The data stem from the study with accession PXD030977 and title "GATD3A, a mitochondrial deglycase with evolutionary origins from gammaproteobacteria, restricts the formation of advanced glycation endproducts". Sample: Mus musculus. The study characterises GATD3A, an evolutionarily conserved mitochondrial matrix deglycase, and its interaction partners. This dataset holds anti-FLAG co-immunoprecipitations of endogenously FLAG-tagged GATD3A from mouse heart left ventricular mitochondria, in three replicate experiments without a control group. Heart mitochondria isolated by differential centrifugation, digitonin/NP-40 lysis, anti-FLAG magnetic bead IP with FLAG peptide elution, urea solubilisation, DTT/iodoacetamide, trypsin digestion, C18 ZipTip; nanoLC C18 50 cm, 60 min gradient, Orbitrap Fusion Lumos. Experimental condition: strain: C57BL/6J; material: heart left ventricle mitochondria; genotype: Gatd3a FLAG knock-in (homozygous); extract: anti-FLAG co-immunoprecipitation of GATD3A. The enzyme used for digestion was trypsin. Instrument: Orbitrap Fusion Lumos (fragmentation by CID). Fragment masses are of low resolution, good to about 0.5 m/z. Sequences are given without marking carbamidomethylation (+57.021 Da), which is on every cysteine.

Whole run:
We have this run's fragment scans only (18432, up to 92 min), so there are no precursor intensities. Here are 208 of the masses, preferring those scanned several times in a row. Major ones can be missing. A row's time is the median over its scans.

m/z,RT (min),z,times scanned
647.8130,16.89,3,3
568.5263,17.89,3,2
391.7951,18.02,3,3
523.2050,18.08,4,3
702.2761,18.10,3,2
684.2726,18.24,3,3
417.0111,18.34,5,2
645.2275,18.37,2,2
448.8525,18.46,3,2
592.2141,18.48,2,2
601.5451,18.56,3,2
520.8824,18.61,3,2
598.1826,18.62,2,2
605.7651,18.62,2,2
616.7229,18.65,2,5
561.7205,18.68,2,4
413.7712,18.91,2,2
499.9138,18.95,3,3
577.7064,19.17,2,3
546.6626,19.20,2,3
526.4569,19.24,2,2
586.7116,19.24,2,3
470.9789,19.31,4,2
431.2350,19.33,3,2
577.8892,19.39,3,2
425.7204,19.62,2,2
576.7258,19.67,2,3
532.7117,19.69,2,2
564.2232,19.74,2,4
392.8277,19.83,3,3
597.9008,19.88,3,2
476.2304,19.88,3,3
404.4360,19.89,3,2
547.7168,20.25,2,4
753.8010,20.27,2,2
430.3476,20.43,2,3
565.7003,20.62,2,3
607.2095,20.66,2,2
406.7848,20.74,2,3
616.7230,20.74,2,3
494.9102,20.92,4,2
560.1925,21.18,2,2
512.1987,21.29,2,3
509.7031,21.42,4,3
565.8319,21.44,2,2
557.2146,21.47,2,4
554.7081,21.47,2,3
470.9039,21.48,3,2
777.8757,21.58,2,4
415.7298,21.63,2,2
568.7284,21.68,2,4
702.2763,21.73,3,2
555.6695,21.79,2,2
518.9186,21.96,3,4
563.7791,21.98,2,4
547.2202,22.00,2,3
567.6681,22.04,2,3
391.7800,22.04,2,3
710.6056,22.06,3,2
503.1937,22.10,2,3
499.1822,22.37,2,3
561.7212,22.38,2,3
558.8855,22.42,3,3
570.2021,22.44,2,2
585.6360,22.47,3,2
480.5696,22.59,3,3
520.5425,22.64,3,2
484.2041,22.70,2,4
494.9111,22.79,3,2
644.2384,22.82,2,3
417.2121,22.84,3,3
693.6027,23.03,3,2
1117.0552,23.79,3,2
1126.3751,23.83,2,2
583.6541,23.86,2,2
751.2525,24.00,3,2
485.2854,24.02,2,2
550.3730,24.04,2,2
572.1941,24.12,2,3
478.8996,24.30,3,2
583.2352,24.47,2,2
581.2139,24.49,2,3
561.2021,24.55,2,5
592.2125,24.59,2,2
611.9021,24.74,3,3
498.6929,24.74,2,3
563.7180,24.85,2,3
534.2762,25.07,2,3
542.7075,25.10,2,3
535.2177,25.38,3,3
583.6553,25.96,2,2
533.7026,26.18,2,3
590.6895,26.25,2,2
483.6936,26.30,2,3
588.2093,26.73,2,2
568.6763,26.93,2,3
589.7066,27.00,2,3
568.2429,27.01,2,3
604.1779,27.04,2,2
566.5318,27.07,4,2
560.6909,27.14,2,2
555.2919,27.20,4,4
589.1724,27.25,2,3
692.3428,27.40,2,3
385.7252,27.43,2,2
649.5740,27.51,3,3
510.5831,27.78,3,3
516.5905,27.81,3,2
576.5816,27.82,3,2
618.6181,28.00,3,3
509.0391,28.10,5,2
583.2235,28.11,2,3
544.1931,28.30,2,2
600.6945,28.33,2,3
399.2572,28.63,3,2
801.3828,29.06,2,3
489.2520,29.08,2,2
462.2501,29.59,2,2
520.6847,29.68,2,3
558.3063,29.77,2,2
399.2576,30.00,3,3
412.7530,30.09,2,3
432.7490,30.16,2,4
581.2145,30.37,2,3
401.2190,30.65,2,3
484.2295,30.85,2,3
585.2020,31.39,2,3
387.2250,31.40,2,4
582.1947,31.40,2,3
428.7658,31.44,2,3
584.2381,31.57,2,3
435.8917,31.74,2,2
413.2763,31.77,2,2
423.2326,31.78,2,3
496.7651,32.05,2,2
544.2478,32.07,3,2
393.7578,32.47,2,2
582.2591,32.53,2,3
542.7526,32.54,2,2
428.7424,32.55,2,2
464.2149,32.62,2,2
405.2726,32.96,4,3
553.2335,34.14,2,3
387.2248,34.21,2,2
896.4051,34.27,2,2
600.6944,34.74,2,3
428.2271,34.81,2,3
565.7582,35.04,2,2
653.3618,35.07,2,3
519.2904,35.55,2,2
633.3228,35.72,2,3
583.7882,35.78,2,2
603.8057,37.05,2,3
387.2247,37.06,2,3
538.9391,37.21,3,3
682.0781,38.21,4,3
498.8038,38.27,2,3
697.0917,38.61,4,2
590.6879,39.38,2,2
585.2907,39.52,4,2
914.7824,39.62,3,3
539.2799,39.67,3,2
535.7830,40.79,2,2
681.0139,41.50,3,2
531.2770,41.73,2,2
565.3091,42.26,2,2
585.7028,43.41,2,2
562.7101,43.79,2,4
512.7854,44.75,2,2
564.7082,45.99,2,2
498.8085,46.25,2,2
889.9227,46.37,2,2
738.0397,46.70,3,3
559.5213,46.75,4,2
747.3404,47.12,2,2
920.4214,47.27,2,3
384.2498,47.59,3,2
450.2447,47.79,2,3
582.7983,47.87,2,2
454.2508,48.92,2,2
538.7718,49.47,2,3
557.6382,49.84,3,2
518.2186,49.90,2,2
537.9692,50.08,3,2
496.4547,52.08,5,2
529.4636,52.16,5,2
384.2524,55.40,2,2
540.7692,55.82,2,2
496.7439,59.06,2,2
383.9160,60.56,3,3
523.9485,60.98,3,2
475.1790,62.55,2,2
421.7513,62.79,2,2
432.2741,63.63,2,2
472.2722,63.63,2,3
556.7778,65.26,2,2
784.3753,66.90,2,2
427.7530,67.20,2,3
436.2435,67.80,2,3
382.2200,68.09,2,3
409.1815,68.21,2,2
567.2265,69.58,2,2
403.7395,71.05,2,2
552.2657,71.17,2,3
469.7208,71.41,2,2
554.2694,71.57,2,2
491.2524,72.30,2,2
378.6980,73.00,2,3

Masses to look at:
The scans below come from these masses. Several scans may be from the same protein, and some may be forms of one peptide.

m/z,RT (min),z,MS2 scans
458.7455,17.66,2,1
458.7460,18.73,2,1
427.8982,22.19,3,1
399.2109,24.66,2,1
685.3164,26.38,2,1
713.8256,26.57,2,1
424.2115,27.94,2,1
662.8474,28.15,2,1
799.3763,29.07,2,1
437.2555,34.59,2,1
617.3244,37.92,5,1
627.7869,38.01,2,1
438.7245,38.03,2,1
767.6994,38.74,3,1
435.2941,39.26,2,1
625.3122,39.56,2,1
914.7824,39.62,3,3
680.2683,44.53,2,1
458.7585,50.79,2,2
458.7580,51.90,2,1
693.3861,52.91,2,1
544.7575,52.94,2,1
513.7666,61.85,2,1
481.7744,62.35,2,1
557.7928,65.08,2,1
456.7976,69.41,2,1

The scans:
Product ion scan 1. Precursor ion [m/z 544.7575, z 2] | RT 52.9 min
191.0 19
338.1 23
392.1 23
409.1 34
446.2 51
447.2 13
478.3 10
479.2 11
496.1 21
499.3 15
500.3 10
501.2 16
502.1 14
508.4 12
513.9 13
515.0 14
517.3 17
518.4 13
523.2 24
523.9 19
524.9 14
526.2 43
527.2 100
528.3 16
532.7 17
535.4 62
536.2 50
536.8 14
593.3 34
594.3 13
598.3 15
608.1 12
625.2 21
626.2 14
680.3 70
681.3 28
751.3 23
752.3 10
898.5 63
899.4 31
Leading candidate: [+43.0058]-M[+15.9949]FASFPTTK
Chance of being right: 90%
Protein: Alpha globin 1 (Hba-a1, Q91VB8)
Ion assignments:
mz,ion
191.0,b_1
338.1,b_2
409.1,b_3
446.2,y_4
447.2,y_4 iso1
496.1,b_4
535.4,parent-H2O++
593.3,y_5
594.3,y_5 iso1
625.2,b_5-H2O
680.3,y_6
681.3,y_6 iso1
751.3,y_7
752.3,y_7 iso1
898.5,y_8
899.4,y_8 iso1

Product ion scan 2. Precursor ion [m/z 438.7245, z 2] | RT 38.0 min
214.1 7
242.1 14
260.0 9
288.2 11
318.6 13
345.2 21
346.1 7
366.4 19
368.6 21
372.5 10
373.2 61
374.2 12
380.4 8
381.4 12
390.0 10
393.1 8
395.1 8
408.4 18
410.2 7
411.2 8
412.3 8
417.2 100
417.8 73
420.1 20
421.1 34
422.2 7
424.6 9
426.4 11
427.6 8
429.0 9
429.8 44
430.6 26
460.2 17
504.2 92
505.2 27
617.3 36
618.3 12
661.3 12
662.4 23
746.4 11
Leading candidate: [+43.0058]-SEISELR
Chance of being right: 90%
Protein: Keratin, type I cytoskeletal 14 (KRT14, P02533, Homo sapiens) (or a close relative), a common contaminant
Ion assignments:
mz,ion
242.1,b_2-H2O
260.0,b_2
288.2,y_2
345.2,a_3
373.2,b_3
374.2,b_3 iso1
417.2,y_3
429.8,parent-H2O++
460.2,b_4
504.2,y_4
505.2,y_4 iso1
617.3,y_5
618.3,y_5 iso1
746.4,y_6

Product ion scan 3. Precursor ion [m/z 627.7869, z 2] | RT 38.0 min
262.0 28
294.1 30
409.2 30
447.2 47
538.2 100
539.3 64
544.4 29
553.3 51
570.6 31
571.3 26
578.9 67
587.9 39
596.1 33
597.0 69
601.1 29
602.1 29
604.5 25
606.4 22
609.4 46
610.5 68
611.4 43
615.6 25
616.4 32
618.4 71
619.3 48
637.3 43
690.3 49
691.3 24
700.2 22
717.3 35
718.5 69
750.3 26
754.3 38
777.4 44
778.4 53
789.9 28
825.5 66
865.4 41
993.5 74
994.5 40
Leading candidate: NM[+15.9949]QDLVEDFK
Chance of being right: 90%
Protein: Keratin, type II cytoskeletal 5 (KRT5, P13647, Homo sapiens) (or a close relative), a common contaminant
Ion assignments:
mz,ion
262.0,b_2
294.1,y_2
409.2,y_3
538.2,y_4
601.1,b_5-NH3
637.3,y_5
700.2,b_6-NH3
717.3,b_6
750.3,y_6
865.4,y_7
993.5,y_8
994.5,y_8 iso1

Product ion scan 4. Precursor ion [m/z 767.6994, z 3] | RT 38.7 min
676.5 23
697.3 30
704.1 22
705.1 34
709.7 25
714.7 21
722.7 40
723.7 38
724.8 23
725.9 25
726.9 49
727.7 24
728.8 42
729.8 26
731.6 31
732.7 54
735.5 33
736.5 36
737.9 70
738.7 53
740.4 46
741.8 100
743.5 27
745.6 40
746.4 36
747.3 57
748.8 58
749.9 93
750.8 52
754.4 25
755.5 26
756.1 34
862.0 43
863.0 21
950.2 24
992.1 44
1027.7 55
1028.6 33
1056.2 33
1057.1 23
Leading candidate: GVEVTVGHEQEEGGKWPYAGTA
Chance of being right: 40%
Protein: Glutamine amidotransferase-like class 1 domain-containing protein 3, mitochondrial (Gatd3, Q9D172), if the peptide is right
Ion assignments:
mz,ion
676.5,b_13++
697.3,y_13++
705.1,b_14++
862.0,b_16++
950.2,y_9 or y_18-H2O++
992.1,b_18++
1027.7,b_19++
1056.2,b_20++

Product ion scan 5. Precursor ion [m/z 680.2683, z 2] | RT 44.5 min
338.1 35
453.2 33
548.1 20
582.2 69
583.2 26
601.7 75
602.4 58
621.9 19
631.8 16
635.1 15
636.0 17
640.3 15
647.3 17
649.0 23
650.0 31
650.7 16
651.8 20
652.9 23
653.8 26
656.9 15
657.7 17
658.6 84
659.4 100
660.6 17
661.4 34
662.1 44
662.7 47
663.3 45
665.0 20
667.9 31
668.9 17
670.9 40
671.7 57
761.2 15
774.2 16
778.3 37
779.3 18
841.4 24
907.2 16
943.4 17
Leading candidate: [+43.0058]-NMQDM[+15.9949]VEDYR
Chance of being right: 70%
Competing matches: [+43.0058]-NM[+15.9949]QDMVEDYR, probability 15%
Localization is not certain.
Protein: Keratin, type II cytoskeletal 1 (KRT1, P04264, Homo sapiens) (or a close relative), a common contaminant
Ion assignments under the best match:
mz,ion
338.1,y_2
453.2,y_3
582.2,y_4
583.2,y_4 iso1
601.7,y_9++
761.2,b_6-NH3
778.3,b_6
779.3,b_6 iso1
907.2,b_7
943.4,y_7

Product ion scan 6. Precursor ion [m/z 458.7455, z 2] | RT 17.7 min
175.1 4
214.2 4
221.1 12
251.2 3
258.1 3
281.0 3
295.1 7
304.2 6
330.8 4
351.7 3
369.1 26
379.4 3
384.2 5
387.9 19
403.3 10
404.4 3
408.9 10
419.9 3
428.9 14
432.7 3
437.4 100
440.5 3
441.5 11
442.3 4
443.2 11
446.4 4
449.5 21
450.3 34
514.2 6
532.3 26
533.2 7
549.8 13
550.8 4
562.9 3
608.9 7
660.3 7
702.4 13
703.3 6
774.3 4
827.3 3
Leading candidate: [+43.0058]-VNKEVER
Chance of being right: 90%
Protein: Glutamine amidotransferase-like class 1 domain-containing protein 3, mitochondrial (Gatd3, Q9D172)
Ion assignments:
mz,ion
175.1,y_1
304.2,y_2
330.8,y_5++
387.9,y_6++
403.3,y_3
404.4,y_3 iso1
449.5,parent-H2O++
532.3,y_4
533.2,y_4 iso1
660.3,y_5

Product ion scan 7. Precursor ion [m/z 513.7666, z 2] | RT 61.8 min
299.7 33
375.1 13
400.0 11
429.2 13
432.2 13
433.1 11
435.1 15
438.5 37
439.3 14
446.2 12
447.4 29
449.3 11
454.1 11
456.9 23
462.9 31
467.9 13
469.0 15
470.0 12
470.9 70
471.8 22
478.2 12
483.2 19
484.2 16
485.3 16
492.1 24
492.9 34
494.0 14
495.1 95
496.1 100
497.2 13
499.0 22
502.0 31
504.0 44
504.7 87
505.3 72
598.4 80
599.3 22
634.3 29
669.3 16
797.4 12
Leading candidate: none found

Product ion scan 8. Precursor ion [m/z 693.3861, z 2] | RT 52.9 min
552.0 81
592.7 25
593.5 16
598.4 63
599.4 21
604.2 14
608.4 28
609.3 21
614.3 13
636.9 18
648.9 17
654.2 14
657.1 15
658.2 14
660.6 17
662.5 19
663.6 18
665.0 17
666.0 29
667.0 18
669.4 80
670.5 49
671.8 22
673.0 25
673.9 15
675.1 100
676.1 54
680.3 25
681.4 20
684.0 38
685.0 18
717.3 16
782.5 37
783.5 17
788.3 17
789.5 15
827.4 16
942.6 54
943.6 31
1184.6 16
Leading candidate: IGLCCIAPVLAAK
Chance of being right: 99%
Protein: Glutamine amidotransferase-like class 1 domain-containing protein 3, mitochondrial (Gatd3, Q9D172)
Ion assignments:
mz,ion
552.0,y_10++
598.4,y_6
599.4,y_6 iso1
604.2,b_5
608.4,y_11++
636.9,y_12++
669.4,y_7
684.0,parent-H2O++
717.3,b_6
782.5,y_8
783.5,y_8 iso1
788.3,b_7
942.6,y_9
943.6,y_9 iso1

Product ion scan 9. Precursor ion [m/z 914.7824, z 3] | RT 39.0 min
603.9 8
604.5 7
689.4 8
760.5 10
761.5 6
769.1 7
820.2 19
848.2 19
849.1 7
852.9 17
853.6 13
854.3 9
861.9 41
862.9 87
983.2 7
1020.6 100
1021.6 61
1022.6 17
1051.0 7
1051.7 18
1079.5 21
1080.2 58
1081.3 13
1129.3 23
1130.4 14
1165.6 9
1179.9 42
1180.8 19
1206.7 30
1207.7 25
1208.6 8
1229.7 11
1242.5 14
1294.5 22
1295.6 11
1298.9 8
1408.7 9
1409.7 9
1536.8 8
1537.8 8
Leading candidate: GVEVTVGHEQEEGGKWPYAGTAEAIK
Chance of being right: 99%
Protein: Glutamine amidotransferase-like class 1 domain-containing protein 3, mitochondrial (Gatd3, Q9D172)
Ion assignments:
mz,ion
603.9,y_11++
689.4,y_7
760.5,y_8
769.1,b_15++
820.2,y_23+++
852.9,b_16-H2O++
854.3,y_16++
861.9,b_16++
862.9,y_24+++
1020.6,y_10
1021.6,y_10 iso1
1051.0,y_19++
1079.5,y_20++
1129.3,y_21++
1165.6,b_11
1179.9,y_22++
1206.7,y_11
1207.7,y_11 iso1
1242.5,b_24++
1294.5,b_12
1295.6,b_12 iso1
1298.9,b_25++
1408.7,b_14
1409.7,b_14 iso1
1536.8,b_15
1537.8,b_15 iso1

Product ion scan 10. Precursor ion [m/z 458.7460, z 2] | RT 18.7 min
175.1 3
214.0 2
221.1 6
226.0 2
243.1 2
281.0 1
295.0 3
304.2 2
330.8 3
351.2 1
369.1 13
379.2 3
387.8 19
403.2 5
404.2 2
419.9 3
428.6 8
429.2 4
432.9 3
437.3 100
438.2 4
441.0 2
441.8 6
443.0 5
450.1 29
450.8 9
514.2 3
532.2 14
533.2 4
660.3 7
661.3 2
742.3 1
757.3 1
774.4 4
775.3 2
Same precursor as scan 6. The peaks in common include scan 6's y_1, y_2, y_3, y_4, y_5, y_5++ and y_6++.
Leading candidate: [+43.0058]-VNKEVER
Chance of being right: 90%
Protein: Glutamine amidotransferase-like class 1 domain-containing protein 3, mitochondrial (Gatd3, Q9D172)
Ion assignments:
mz,ion
175.1,y_1
304.2,y_2
330.8,y_5++
387.8,y_6++
403.2,y_3
404.2,y_3 iso1
532.2,y_4
533.2,y_4 iso1
660.3,y_5
661.3,y_5 iso1
742.3,b_6
774.4,y_6
775.3,y_6 iso1

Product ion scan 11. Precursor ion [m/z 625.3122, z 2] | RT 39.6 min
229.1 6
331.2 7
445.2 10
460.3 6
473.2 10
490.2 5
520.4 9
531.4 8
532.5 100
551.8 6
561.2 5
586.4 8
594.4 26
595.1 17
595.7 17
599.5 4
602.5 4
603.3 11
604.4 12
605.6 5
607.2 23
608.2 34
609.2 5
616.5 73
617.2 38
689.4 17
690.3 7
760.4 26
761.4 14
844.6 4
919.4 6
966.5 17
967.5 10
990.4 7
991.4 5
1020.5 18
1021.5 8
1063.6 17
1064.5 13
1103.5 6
Leading candidate: no confident match

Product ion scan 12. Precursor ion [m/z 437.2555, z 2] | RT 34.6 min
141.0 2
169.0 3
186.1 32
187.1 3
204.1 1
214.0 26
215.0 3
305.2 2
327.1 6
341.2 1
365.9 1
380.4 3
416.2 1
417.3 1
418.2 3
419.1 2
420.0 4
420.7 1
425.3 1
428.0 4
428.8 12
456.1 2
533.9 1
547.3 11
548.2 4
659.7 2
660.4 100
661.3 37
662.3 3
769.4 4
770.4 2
Leading candidate: NVLELTGK
Chance of being right: 99%
Protein: Glutamine amidotransferase-like class 1 domain-containing protein 3, mitochondrial (Gatd3, Q9D172)
Ion assignments:
mz,ion
186.1,a_2
204.1,y_2
214.0,b_2
305.2,y_3
327.1,b_3
380.4,y_7++
418.2,y_4
547.3,y_5
548.2,y_5 iso1
660.4,y_6
661.3,y_6 iso1

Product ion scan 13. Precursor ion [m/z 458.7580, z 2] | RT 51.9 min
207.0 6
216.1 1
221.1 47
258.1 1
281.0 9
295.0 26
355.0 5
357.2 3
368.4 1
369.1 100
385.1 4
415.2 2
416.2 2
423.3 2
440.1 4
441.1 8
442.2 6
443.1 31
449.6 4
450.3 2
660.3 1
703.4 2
Leading candidate: [+43.0058]-NVLELTGK
Chance of being right: 35%
Protein: Glutamine amidotransferase-like class 1 domain-containing protein 3, mitochondrial (Gatd3, Q9D172), if the peptide is right
Ion assignments: -

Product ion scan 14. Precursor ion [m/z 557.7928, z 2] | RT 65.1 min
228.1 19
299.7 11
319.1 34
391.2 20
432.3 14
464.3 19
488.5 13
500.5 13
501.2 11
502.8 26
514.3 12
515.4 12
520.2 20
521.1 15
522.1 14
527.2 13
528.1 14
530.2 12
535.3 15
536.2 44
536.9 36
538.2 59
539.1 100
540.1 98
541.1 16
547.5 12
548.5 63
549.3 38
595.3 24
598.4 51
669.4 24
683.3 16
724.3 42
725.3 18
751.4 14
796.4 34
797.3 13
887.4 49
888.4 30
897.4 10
Leading candidate: [+43.0058]-ALYEYLTAK
Chance of being right: 80%
Protein: Leucine-rich PPR motif-containing protein, mitochondrial (Lrpprc, Q6PB66), if the peptide is right
Ion assignments:
mz,ion
228.1,b_2
319.1,y_3
391.2,b_3
432.3,y_4
520.2,b_4
548.5,parent-H2O++
595.3,y_5
683.3,b_5
724.3,y_6
725.3,y_6 iso1
796.4,b_6
797.3,b_6 iso1
887.4,y_7
888.4,y_7 iso1
897.4,b_7

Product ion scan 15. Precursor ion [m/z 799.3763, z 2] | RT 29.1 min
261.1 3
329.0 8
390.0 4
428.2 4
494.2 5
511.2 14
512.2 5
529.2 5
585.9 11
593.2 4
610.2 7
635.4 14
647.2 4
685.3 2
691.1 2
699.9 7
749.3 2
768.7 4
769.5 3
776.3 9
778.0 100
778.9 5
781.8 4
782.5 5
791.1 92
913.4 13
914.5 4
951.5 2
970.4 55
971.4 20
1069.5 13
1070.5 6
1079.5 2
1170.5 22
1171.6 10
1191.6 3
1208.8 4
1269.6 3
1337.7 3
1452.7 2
Leading candidate: [+43.0058]-GVEVTVGHEQEEGGK
Chance of being right: 85%
Protein: Glutamine amidotransferase-like class 1 domain-containing protein 3, mitochondrial (Gatd3, Q9D172)
Ion assignments:
mz,ion
261.1,y_3
329.0,b_3
428.2,b_4
511.2,b_5-H2O
512.2,b_5-H2O iso1
529.2,b_5
585.9,y_11++
610.2,b_6-H2O
635.4,y_12++
647.2,y_6
685.3,b_7
699.9,y_13++
749.3,y_14++
776.3,y_7
913.4,y_8
914.5,y_8 iso1
951.5,b_9
970.4,y_9
971.4,y_9 iso1
1069.5,y_10
1070.5,y_10 iso1
1079.5,b_10
1170.5,y_11
1171.6,y_11 iso1
1191.6,b_11-NH3
1269.6,y_12
1337.7,b_12

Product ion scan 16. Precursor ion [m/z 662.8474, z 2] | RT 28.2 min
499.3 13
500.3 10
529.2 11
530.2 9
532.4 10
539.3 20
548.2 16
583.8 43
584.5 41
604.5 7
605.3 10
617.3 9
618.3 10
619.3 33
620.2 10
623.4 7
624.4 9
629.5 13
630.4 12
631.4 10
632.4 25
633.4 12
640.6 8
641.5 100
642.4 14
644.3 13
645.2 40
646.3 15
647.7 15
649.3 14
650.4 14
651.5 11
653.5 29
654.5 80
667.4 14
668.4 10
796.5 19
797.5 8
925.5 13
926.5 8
Leading candidate: [+43.0058]-DLQEEPAPVRK
Chance of being right: 70%
Protein: Leucine-rich PPR motif-containing protein, mitochondrial (Lrpprc, Q6PB66), if the peptide is right
Ion assignments:
mz,ion
499.3,y_4
529.2,b_4
583.8,y_10++
667.4,y_6
796.5,y_7
797.5,y_7 iso1
925.5,y_8
926.5,y_8 iso1

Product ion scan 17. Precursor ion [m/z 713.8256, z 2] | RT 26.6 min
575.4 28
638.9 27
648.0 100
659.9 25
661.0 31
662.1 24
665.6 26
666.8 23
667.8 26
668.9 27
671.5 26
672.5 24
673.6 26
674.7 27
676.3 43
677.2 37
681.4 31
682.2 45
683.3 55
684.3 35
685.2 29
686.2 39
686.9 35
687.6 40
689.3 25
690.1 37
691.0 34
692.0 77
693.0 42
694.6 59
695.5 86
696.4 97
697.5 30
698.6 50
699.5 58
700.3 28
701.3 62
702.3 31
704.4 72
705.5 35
Leading candidate: GVEVTVGHEQEEGG
Chance of being right: 25%
Protein: Glutamine amidotransferase-like class 1 domain-containing protein 3, mitochondrial (Gatd3, Q9D172), if the peptide is right
Ion assignments: -

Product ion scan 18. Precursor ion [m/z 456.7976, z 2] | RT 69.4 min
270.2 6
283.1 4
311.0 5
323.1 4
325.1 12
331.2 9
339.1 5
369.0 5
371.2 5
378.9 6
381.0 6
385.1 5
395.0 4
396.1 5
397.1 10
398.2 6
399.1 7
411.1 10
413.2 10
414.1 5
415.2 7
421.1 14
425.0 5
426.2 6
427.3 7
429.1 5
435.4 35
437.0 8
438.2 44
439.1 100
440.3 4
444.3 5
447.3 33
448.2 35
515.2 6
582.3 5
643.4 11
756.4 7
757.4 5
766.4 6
Leading candidate: [+43.0058]-LIQALALK
Chance of being right: 90%
Protein: Leucine-rich PPR motif-containing protein, mitochondrial (Lrpprc, Q6PB66)
Ion assignments:
mz,ion
270.2,b_2
331.2,y_3
398.2,b_3
426.2,y_4-H2O
444.3,y_4
448.2,parent-H2O++
515.2,y_5
582.3,b_5
643.4,y_6
756.4,y_7
766.4,b_7

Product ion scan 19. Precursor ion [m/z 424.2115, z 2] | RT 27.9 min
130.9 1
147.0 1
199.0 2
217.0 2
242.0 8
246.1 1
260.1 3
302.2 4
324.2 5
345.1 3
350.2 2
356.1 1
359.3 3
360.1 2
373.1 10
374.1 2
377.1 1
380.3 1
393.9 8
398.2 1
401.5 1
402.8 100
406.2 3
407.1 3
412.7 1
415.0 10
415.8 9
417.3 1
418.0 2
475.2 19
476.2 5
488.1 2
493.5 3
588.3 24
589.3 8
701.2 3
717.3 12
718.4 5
Leading candidate: [+43.0058]-SEIDNVK
Chance of being right: 85%
Protein: Keratin, type II cytoskeletal 1 (KRT1, P04264, Homo sapiens) (or a close relative), a common contaminant
Ion assignments:
mz,ion
242.0,b_2-H2O
246.1,y_2
260.1,b_2
345.1,a_3
350.2,y_6-H2O++
359.3,y_6++
373.1,b_3
374.1,b_3 iso1
415.0,parent-H2O++
475.2,y_4
476.2,y_4 iso1
588.3,y_5
589.3,y_5 iso1
701.2,b_6
717.3,y_6
718.4,y_6 iso1

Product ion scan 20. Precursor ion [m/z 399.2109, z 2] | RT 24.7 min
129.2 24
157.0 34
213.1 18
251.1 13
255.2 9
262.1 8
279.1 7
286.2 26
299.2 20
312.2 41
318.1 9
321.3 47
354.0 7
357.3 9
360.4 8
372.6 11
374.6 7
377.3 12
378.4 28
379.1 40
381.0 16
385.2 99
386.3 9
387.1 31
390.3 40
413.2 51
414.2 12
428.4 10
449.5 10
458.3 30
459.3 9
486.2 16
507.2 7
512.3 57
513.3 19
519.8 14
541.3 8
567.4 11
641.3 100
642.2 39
Leading candidate: GVEVTVGH
Chance of being right: 99%
Protein: Glutamine amidotransferase-like class 1 domain-containing protein 3, mitochondrial (Gatd3, Q9D172)
Ion assignments:
mz,ion
129.2,a_2
157.0,b_2
213.1,y_2
286.2,b_3
312.2,y_3
321.3,y_6++
385.2,b_4
386.3,b_4 iso1
390.3,parent-H2O++
413.2,y_4
414.2,y_4 iso1
458.3,a_5
486.2,b_5
512.3,y_5
513.3,y_5 iso1
567.4,b_6-H2O
641.3,y_6

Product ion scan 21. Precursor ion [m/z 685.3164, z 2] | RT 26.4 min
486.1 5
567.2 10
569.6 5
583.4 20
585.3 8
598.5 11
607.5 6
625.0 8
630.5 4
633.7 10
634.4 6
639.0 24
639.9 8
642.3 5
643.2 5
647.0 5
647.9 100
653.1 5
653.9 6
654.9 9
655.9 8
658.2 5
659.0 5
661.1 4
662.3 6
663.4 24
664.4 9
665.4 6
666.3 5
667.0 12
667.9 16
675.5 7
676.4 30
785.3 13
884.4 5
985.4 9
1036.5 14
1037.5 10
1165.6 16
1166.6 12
Compared with scan 20, the neutral mass is about 572.21 Da heavier. Shared peaks include scan 20's b_5. Moved by the same mass: that scan's y_2 to 785.3 (y_7 here), y_3 to 884.4 (y_8 here), y_4 to 985.4 (y_9 here).
Leading candidate: GVEVTVGHEQEEG
Chance of being right: 99%
Protein: Glutamine amidotransferase-like class 1 domain-containing protein 3, mitochondrial (Gatd3, Q9D172)
Ion assignments:
mz,ion
486.1,b_5
567.2,b_6-H2O
583.4,b_11++
585.3,b_6
598.5,y_11-H2O++
642.3,b_7
647.9,b_12++ or y_12-H2O++
676.4,parent-H2O++
785.3,y_7
884.4,y_8
985.4,y_9
1036.5,b_10
1037.5,b_10 iso1
1165.6,b_11
1166.6,b_11 iso1

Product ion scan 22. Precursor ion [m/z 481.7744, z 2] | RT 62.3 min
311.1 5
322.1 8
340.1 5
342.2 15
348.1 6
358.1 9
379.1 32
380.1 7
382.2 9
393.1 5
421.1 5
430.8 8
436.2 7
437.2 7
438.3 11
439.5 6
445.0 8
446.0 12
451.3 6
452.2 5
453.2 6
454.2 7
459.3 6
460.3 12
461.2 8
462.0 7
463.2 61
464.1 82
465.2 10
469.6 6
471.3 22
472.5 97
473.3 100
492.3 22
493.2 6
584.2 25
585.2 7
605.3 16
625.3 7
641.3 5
Leading candidate: [+43.0058]-NSLILGFR
Chance of being right: 75%
Protein: Leucine-rich PPR motif-containing protein, mitochondrial (Lrpprc, Q6PB66), if the peptide is right
Ion assignments:
mz,ion
322.1,y_2
340.1,b_3-H2O
358.1,b_3
379.1,y_3
380.1,y_3 iso1
453.2,b_4-H2O
454.2,b_4-NH3
471.3,b_4
472.5,parent-H2O++
492.3,y_4
493.2,y_4 iso1
584.2,b_5
585.2,b_5 iso1
605.3,y_5
641.3,b_6

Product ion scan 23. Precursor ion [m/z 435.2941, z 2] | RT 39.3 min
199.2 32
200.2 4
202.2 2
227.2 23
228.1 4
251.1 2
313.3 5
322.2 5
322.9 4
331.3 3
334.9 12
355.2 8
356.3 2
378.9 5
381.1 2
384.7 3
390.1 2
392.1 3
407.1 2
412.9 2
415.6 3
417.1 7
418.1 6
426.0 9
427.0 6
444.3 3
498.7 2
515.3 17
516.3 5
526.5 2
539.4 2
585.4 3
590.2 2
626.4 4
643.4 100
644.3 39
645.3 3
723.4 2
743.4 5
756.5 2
Against scan 18, this peptide measures about 43.01 Da lighter. The peaks in common include scan 18's y_3, y_4, y_5, y_6 and y_7. Shifted by that mass: scan 18's b_2 to 227.2, b_3 to 355.2, b_5 to 539.4, b_7 to 723.4.
Leading candidate: LIQALALK
Chance of being right: 99%
Protein: Leucine-rich PPR motif-containing protein, mitochondrial (Lrpprc, Q6PB66)
Ion assignments:
mz,ion
199.2,a_2
227.2,b_2
322.2,y_6++
331.3,y_3
355.2,b_3
356.3,b_3 iso1
426.0,parent-H2O++
444.3,y_4
515.3,y_5
516.3,y_5 iso1
539.4,b_5
626.4,y_6-NH3
643.4,y_6
644.3,y_6 iso1
723.4,b_7
756.5,y_7

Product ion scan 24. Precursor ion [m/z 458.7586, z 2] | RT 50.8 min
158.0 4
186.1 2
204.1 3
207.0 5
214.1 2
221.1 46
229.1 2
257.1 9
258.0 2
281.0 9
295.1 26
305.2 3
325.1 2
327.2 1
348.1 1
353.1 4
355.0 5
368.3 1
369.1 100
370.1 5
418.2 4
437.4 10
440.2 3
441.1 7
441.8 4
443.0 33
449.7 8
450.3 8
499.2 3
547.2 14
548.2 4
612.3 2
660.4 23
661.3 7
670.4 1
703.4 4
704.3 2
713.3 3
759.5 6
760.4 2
Relative to scan 12, the neutral mass is about 43.01 Da heavier. Recurring here: scan 12's y_2, y_3, y_4, y_5 and y_6. Shifted by that mass: that scan's b_2 to 257.1.
Leading candidate: [+43.0058]-NVLELTGK
Chance of being right: 90%
Protein: Glutamine amidotransferase-like class 1 domain-containing protein 3, mitochondrial (Gatd3, Q9D172)
Ion assignments:
mz,ion
158.0,b_1
186.1,y_2-H2O
204.1,y_2
229.1,a_2
257.1,b_2
305.2,y_3
353.1,b_3-NH3
418.2,y_4
449.7,parent-H2O++
499.2,b_4
547.2,y_5
548.2,y_5 iso1
612.3,b_5
660.4,y_6
661.3,y_6 iso1
713.3,b_6
759.5,y_7
760.4,y_7 iso1

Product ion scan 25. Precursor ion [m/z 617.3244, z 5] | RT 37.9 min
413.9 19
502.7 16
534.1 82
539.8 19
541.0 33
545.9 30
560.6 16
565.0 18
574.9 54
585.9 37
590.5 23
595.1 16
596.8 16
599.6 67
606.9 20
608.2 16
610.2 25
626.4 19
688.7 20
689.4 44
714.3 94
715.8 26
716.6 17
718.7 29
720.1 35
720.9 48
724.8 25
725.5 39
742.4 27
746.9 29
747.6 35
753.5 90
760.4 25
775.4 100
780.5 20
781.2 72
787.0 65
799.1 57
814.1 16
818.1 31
Leading candidate: VIKGVEVTVGHEQEEGGKWPYAGTAEAIK
Chance of being right: 90%
Protein: Glutamine amidotransferase-like class 1 domain-containing protein 3, mitochondrial (Gatd3, Q9D172)
Ion assignments:
mz,ion
413.9,b_8++
545.9,b_15+++
560.6,b_11++
626.4,b_6
689.4,y_7
720.9,b_20+++
724.8,y_14++
725.5,b_7
742.4,y_8-H2O
753.5,b_14++
760.4,y_8
775.4,b_21+++
787.0,y_22+++
799.1,b_22+++
818.1,b_15++ or b_23+++

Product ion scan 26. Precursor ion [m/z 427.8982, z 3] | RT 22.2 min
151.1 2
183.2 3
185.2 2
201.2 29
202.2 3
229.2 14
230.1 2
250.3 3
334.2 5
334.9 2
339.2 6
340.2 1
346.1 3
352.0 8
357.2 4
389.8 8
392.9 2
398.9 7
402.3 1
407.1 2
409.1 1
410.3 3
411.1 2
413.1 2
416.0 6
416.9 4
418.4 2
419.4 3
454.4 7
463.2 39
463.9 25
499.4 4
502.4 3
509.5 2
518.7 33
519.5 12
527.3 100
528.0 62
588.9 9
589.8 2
Leading candidate: DLQEEPAPVRK
Chance of being right: 99%
Protein: Leucine-rich PPR motif-containing protein, mitochondrial (Lrpprc, Q6PB66)
Ion assignments:
mz,ion
201.2,a_2
229.2,b_2
334.2,y_6++
339.2,b_3-H2O
357.2,b_3
389.8,y_10+++ or y_7-H2O++
398.9,y_7++
463.2,y_8++
499.4,y_4
527.3,y_9++

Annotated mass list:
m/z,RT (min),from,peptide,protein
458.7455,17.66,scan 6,[+43.0058]-VNKEVER,Gatd3
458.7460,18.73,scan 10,[+43.0058]-VNKEVER,Gatd3
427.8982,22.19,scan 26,DLQEEPAPVRK,Lrpprc
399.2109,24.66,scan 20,GVEVTVGH,Gatd3
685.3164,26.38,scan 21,GVEVTVGHEQEEG,Gatd3
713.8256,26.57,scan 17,GVEVTVGHEQEEGG (only a guess),"Gatd3, if the peptide is right"
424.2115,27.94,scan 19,[+43.0058]-SEIDNVK,"KRT1 of Homo sapiens (or a close relative), a contaminant"
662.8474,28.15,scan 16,[+43.0058]-DLQEEPAPVRK (uncertain),"Lrpprc, if the peptide is right"
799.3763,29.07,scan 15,[+43.0058]-GVEVTVGHEQEEGGK,Gatd3
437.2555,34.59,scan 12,NVLELTGK,Gatd3
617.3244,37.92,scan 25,VIKGVEVTVGHEQEEGGKWPYAGTAEAIK,Gatd3
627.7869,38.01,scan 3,NM[+15.9949]QDLVEDFK,"KRT5 of Homo sapiens (or a close relative), a contaminant"
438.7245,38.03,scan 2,[+43.0058]-SEISELR,"KRT14 of Homo sapiens (or a close relative), a contaminant"
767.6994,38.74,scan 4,GVEVTVGHEQEEGGKWPYAGTA (only a guess),"Gatd3, if the peptide is right"
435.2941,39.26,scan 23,LIQALALK,Lrpprc
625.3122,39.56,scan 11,no label,-
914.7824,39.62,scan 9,GVEVTVGHEQEEGGKWPYAGTAEAIK,Gatd3
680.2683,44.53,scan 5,[+43.0058]-NMQDM[+15.9949]VEDYR (site uncertain),"KRT1 of Homo sapiens (or a close relative), a contaminant"
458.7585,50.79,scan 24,[+43.0058]-NVLELTGK,Gatd3
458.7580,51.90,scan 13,[+43.0058]-NVLELTGK (only a guess),"Gatd3, if the peptide is right"
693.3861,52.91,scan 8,IGLCCIAPVLAAK,Gatd3
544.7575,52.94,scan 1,[+43.0058]-M[+15.9949]FASFPTTK,Hba-a1
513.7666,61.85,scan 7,no label,-
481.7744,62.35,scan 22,[+43.0058]-NSLILGFR (uncertain),"Lrpprc, if the peptide is right"
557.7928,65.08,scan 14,[+43.0058]-ALYEYLTAK (uncertain),"Lrpprc, if the peptide is right"
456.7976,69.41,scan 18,[+43.0058]-LIQALALK,Lrpprc

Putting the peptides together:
- Scans 5 and 19: 2 peptides of Keratin, type II cytoskeletal 1 (KRT1, P04264, Homo sapiens), a common contaminant. These scans cover residues 258-267 and 410-416 of its 644 residues.
- Scans 6, 8, 9, 10, 12, 15, 20, 21, 24 and 25: 8 peptides of Glutamine amidotransferase-like class 1 domain-containing protein 3, mitochondrial (Gatd3, Q9D172). These scans cover residues 153-159, 171-212 and 259-266 of its 266 residues. Scans 4, 13 and 17 may belong here too.
- Scans 18, 23 and 26: 2 peptides of Leucine-rich PPR motif-containing protein, mitochondrial (Lrpprc, Q6PB66). These scans cover residues 67-77 and 1144-1151 of its 1392 residues. Scans 14, 16 and 22 may belong here too.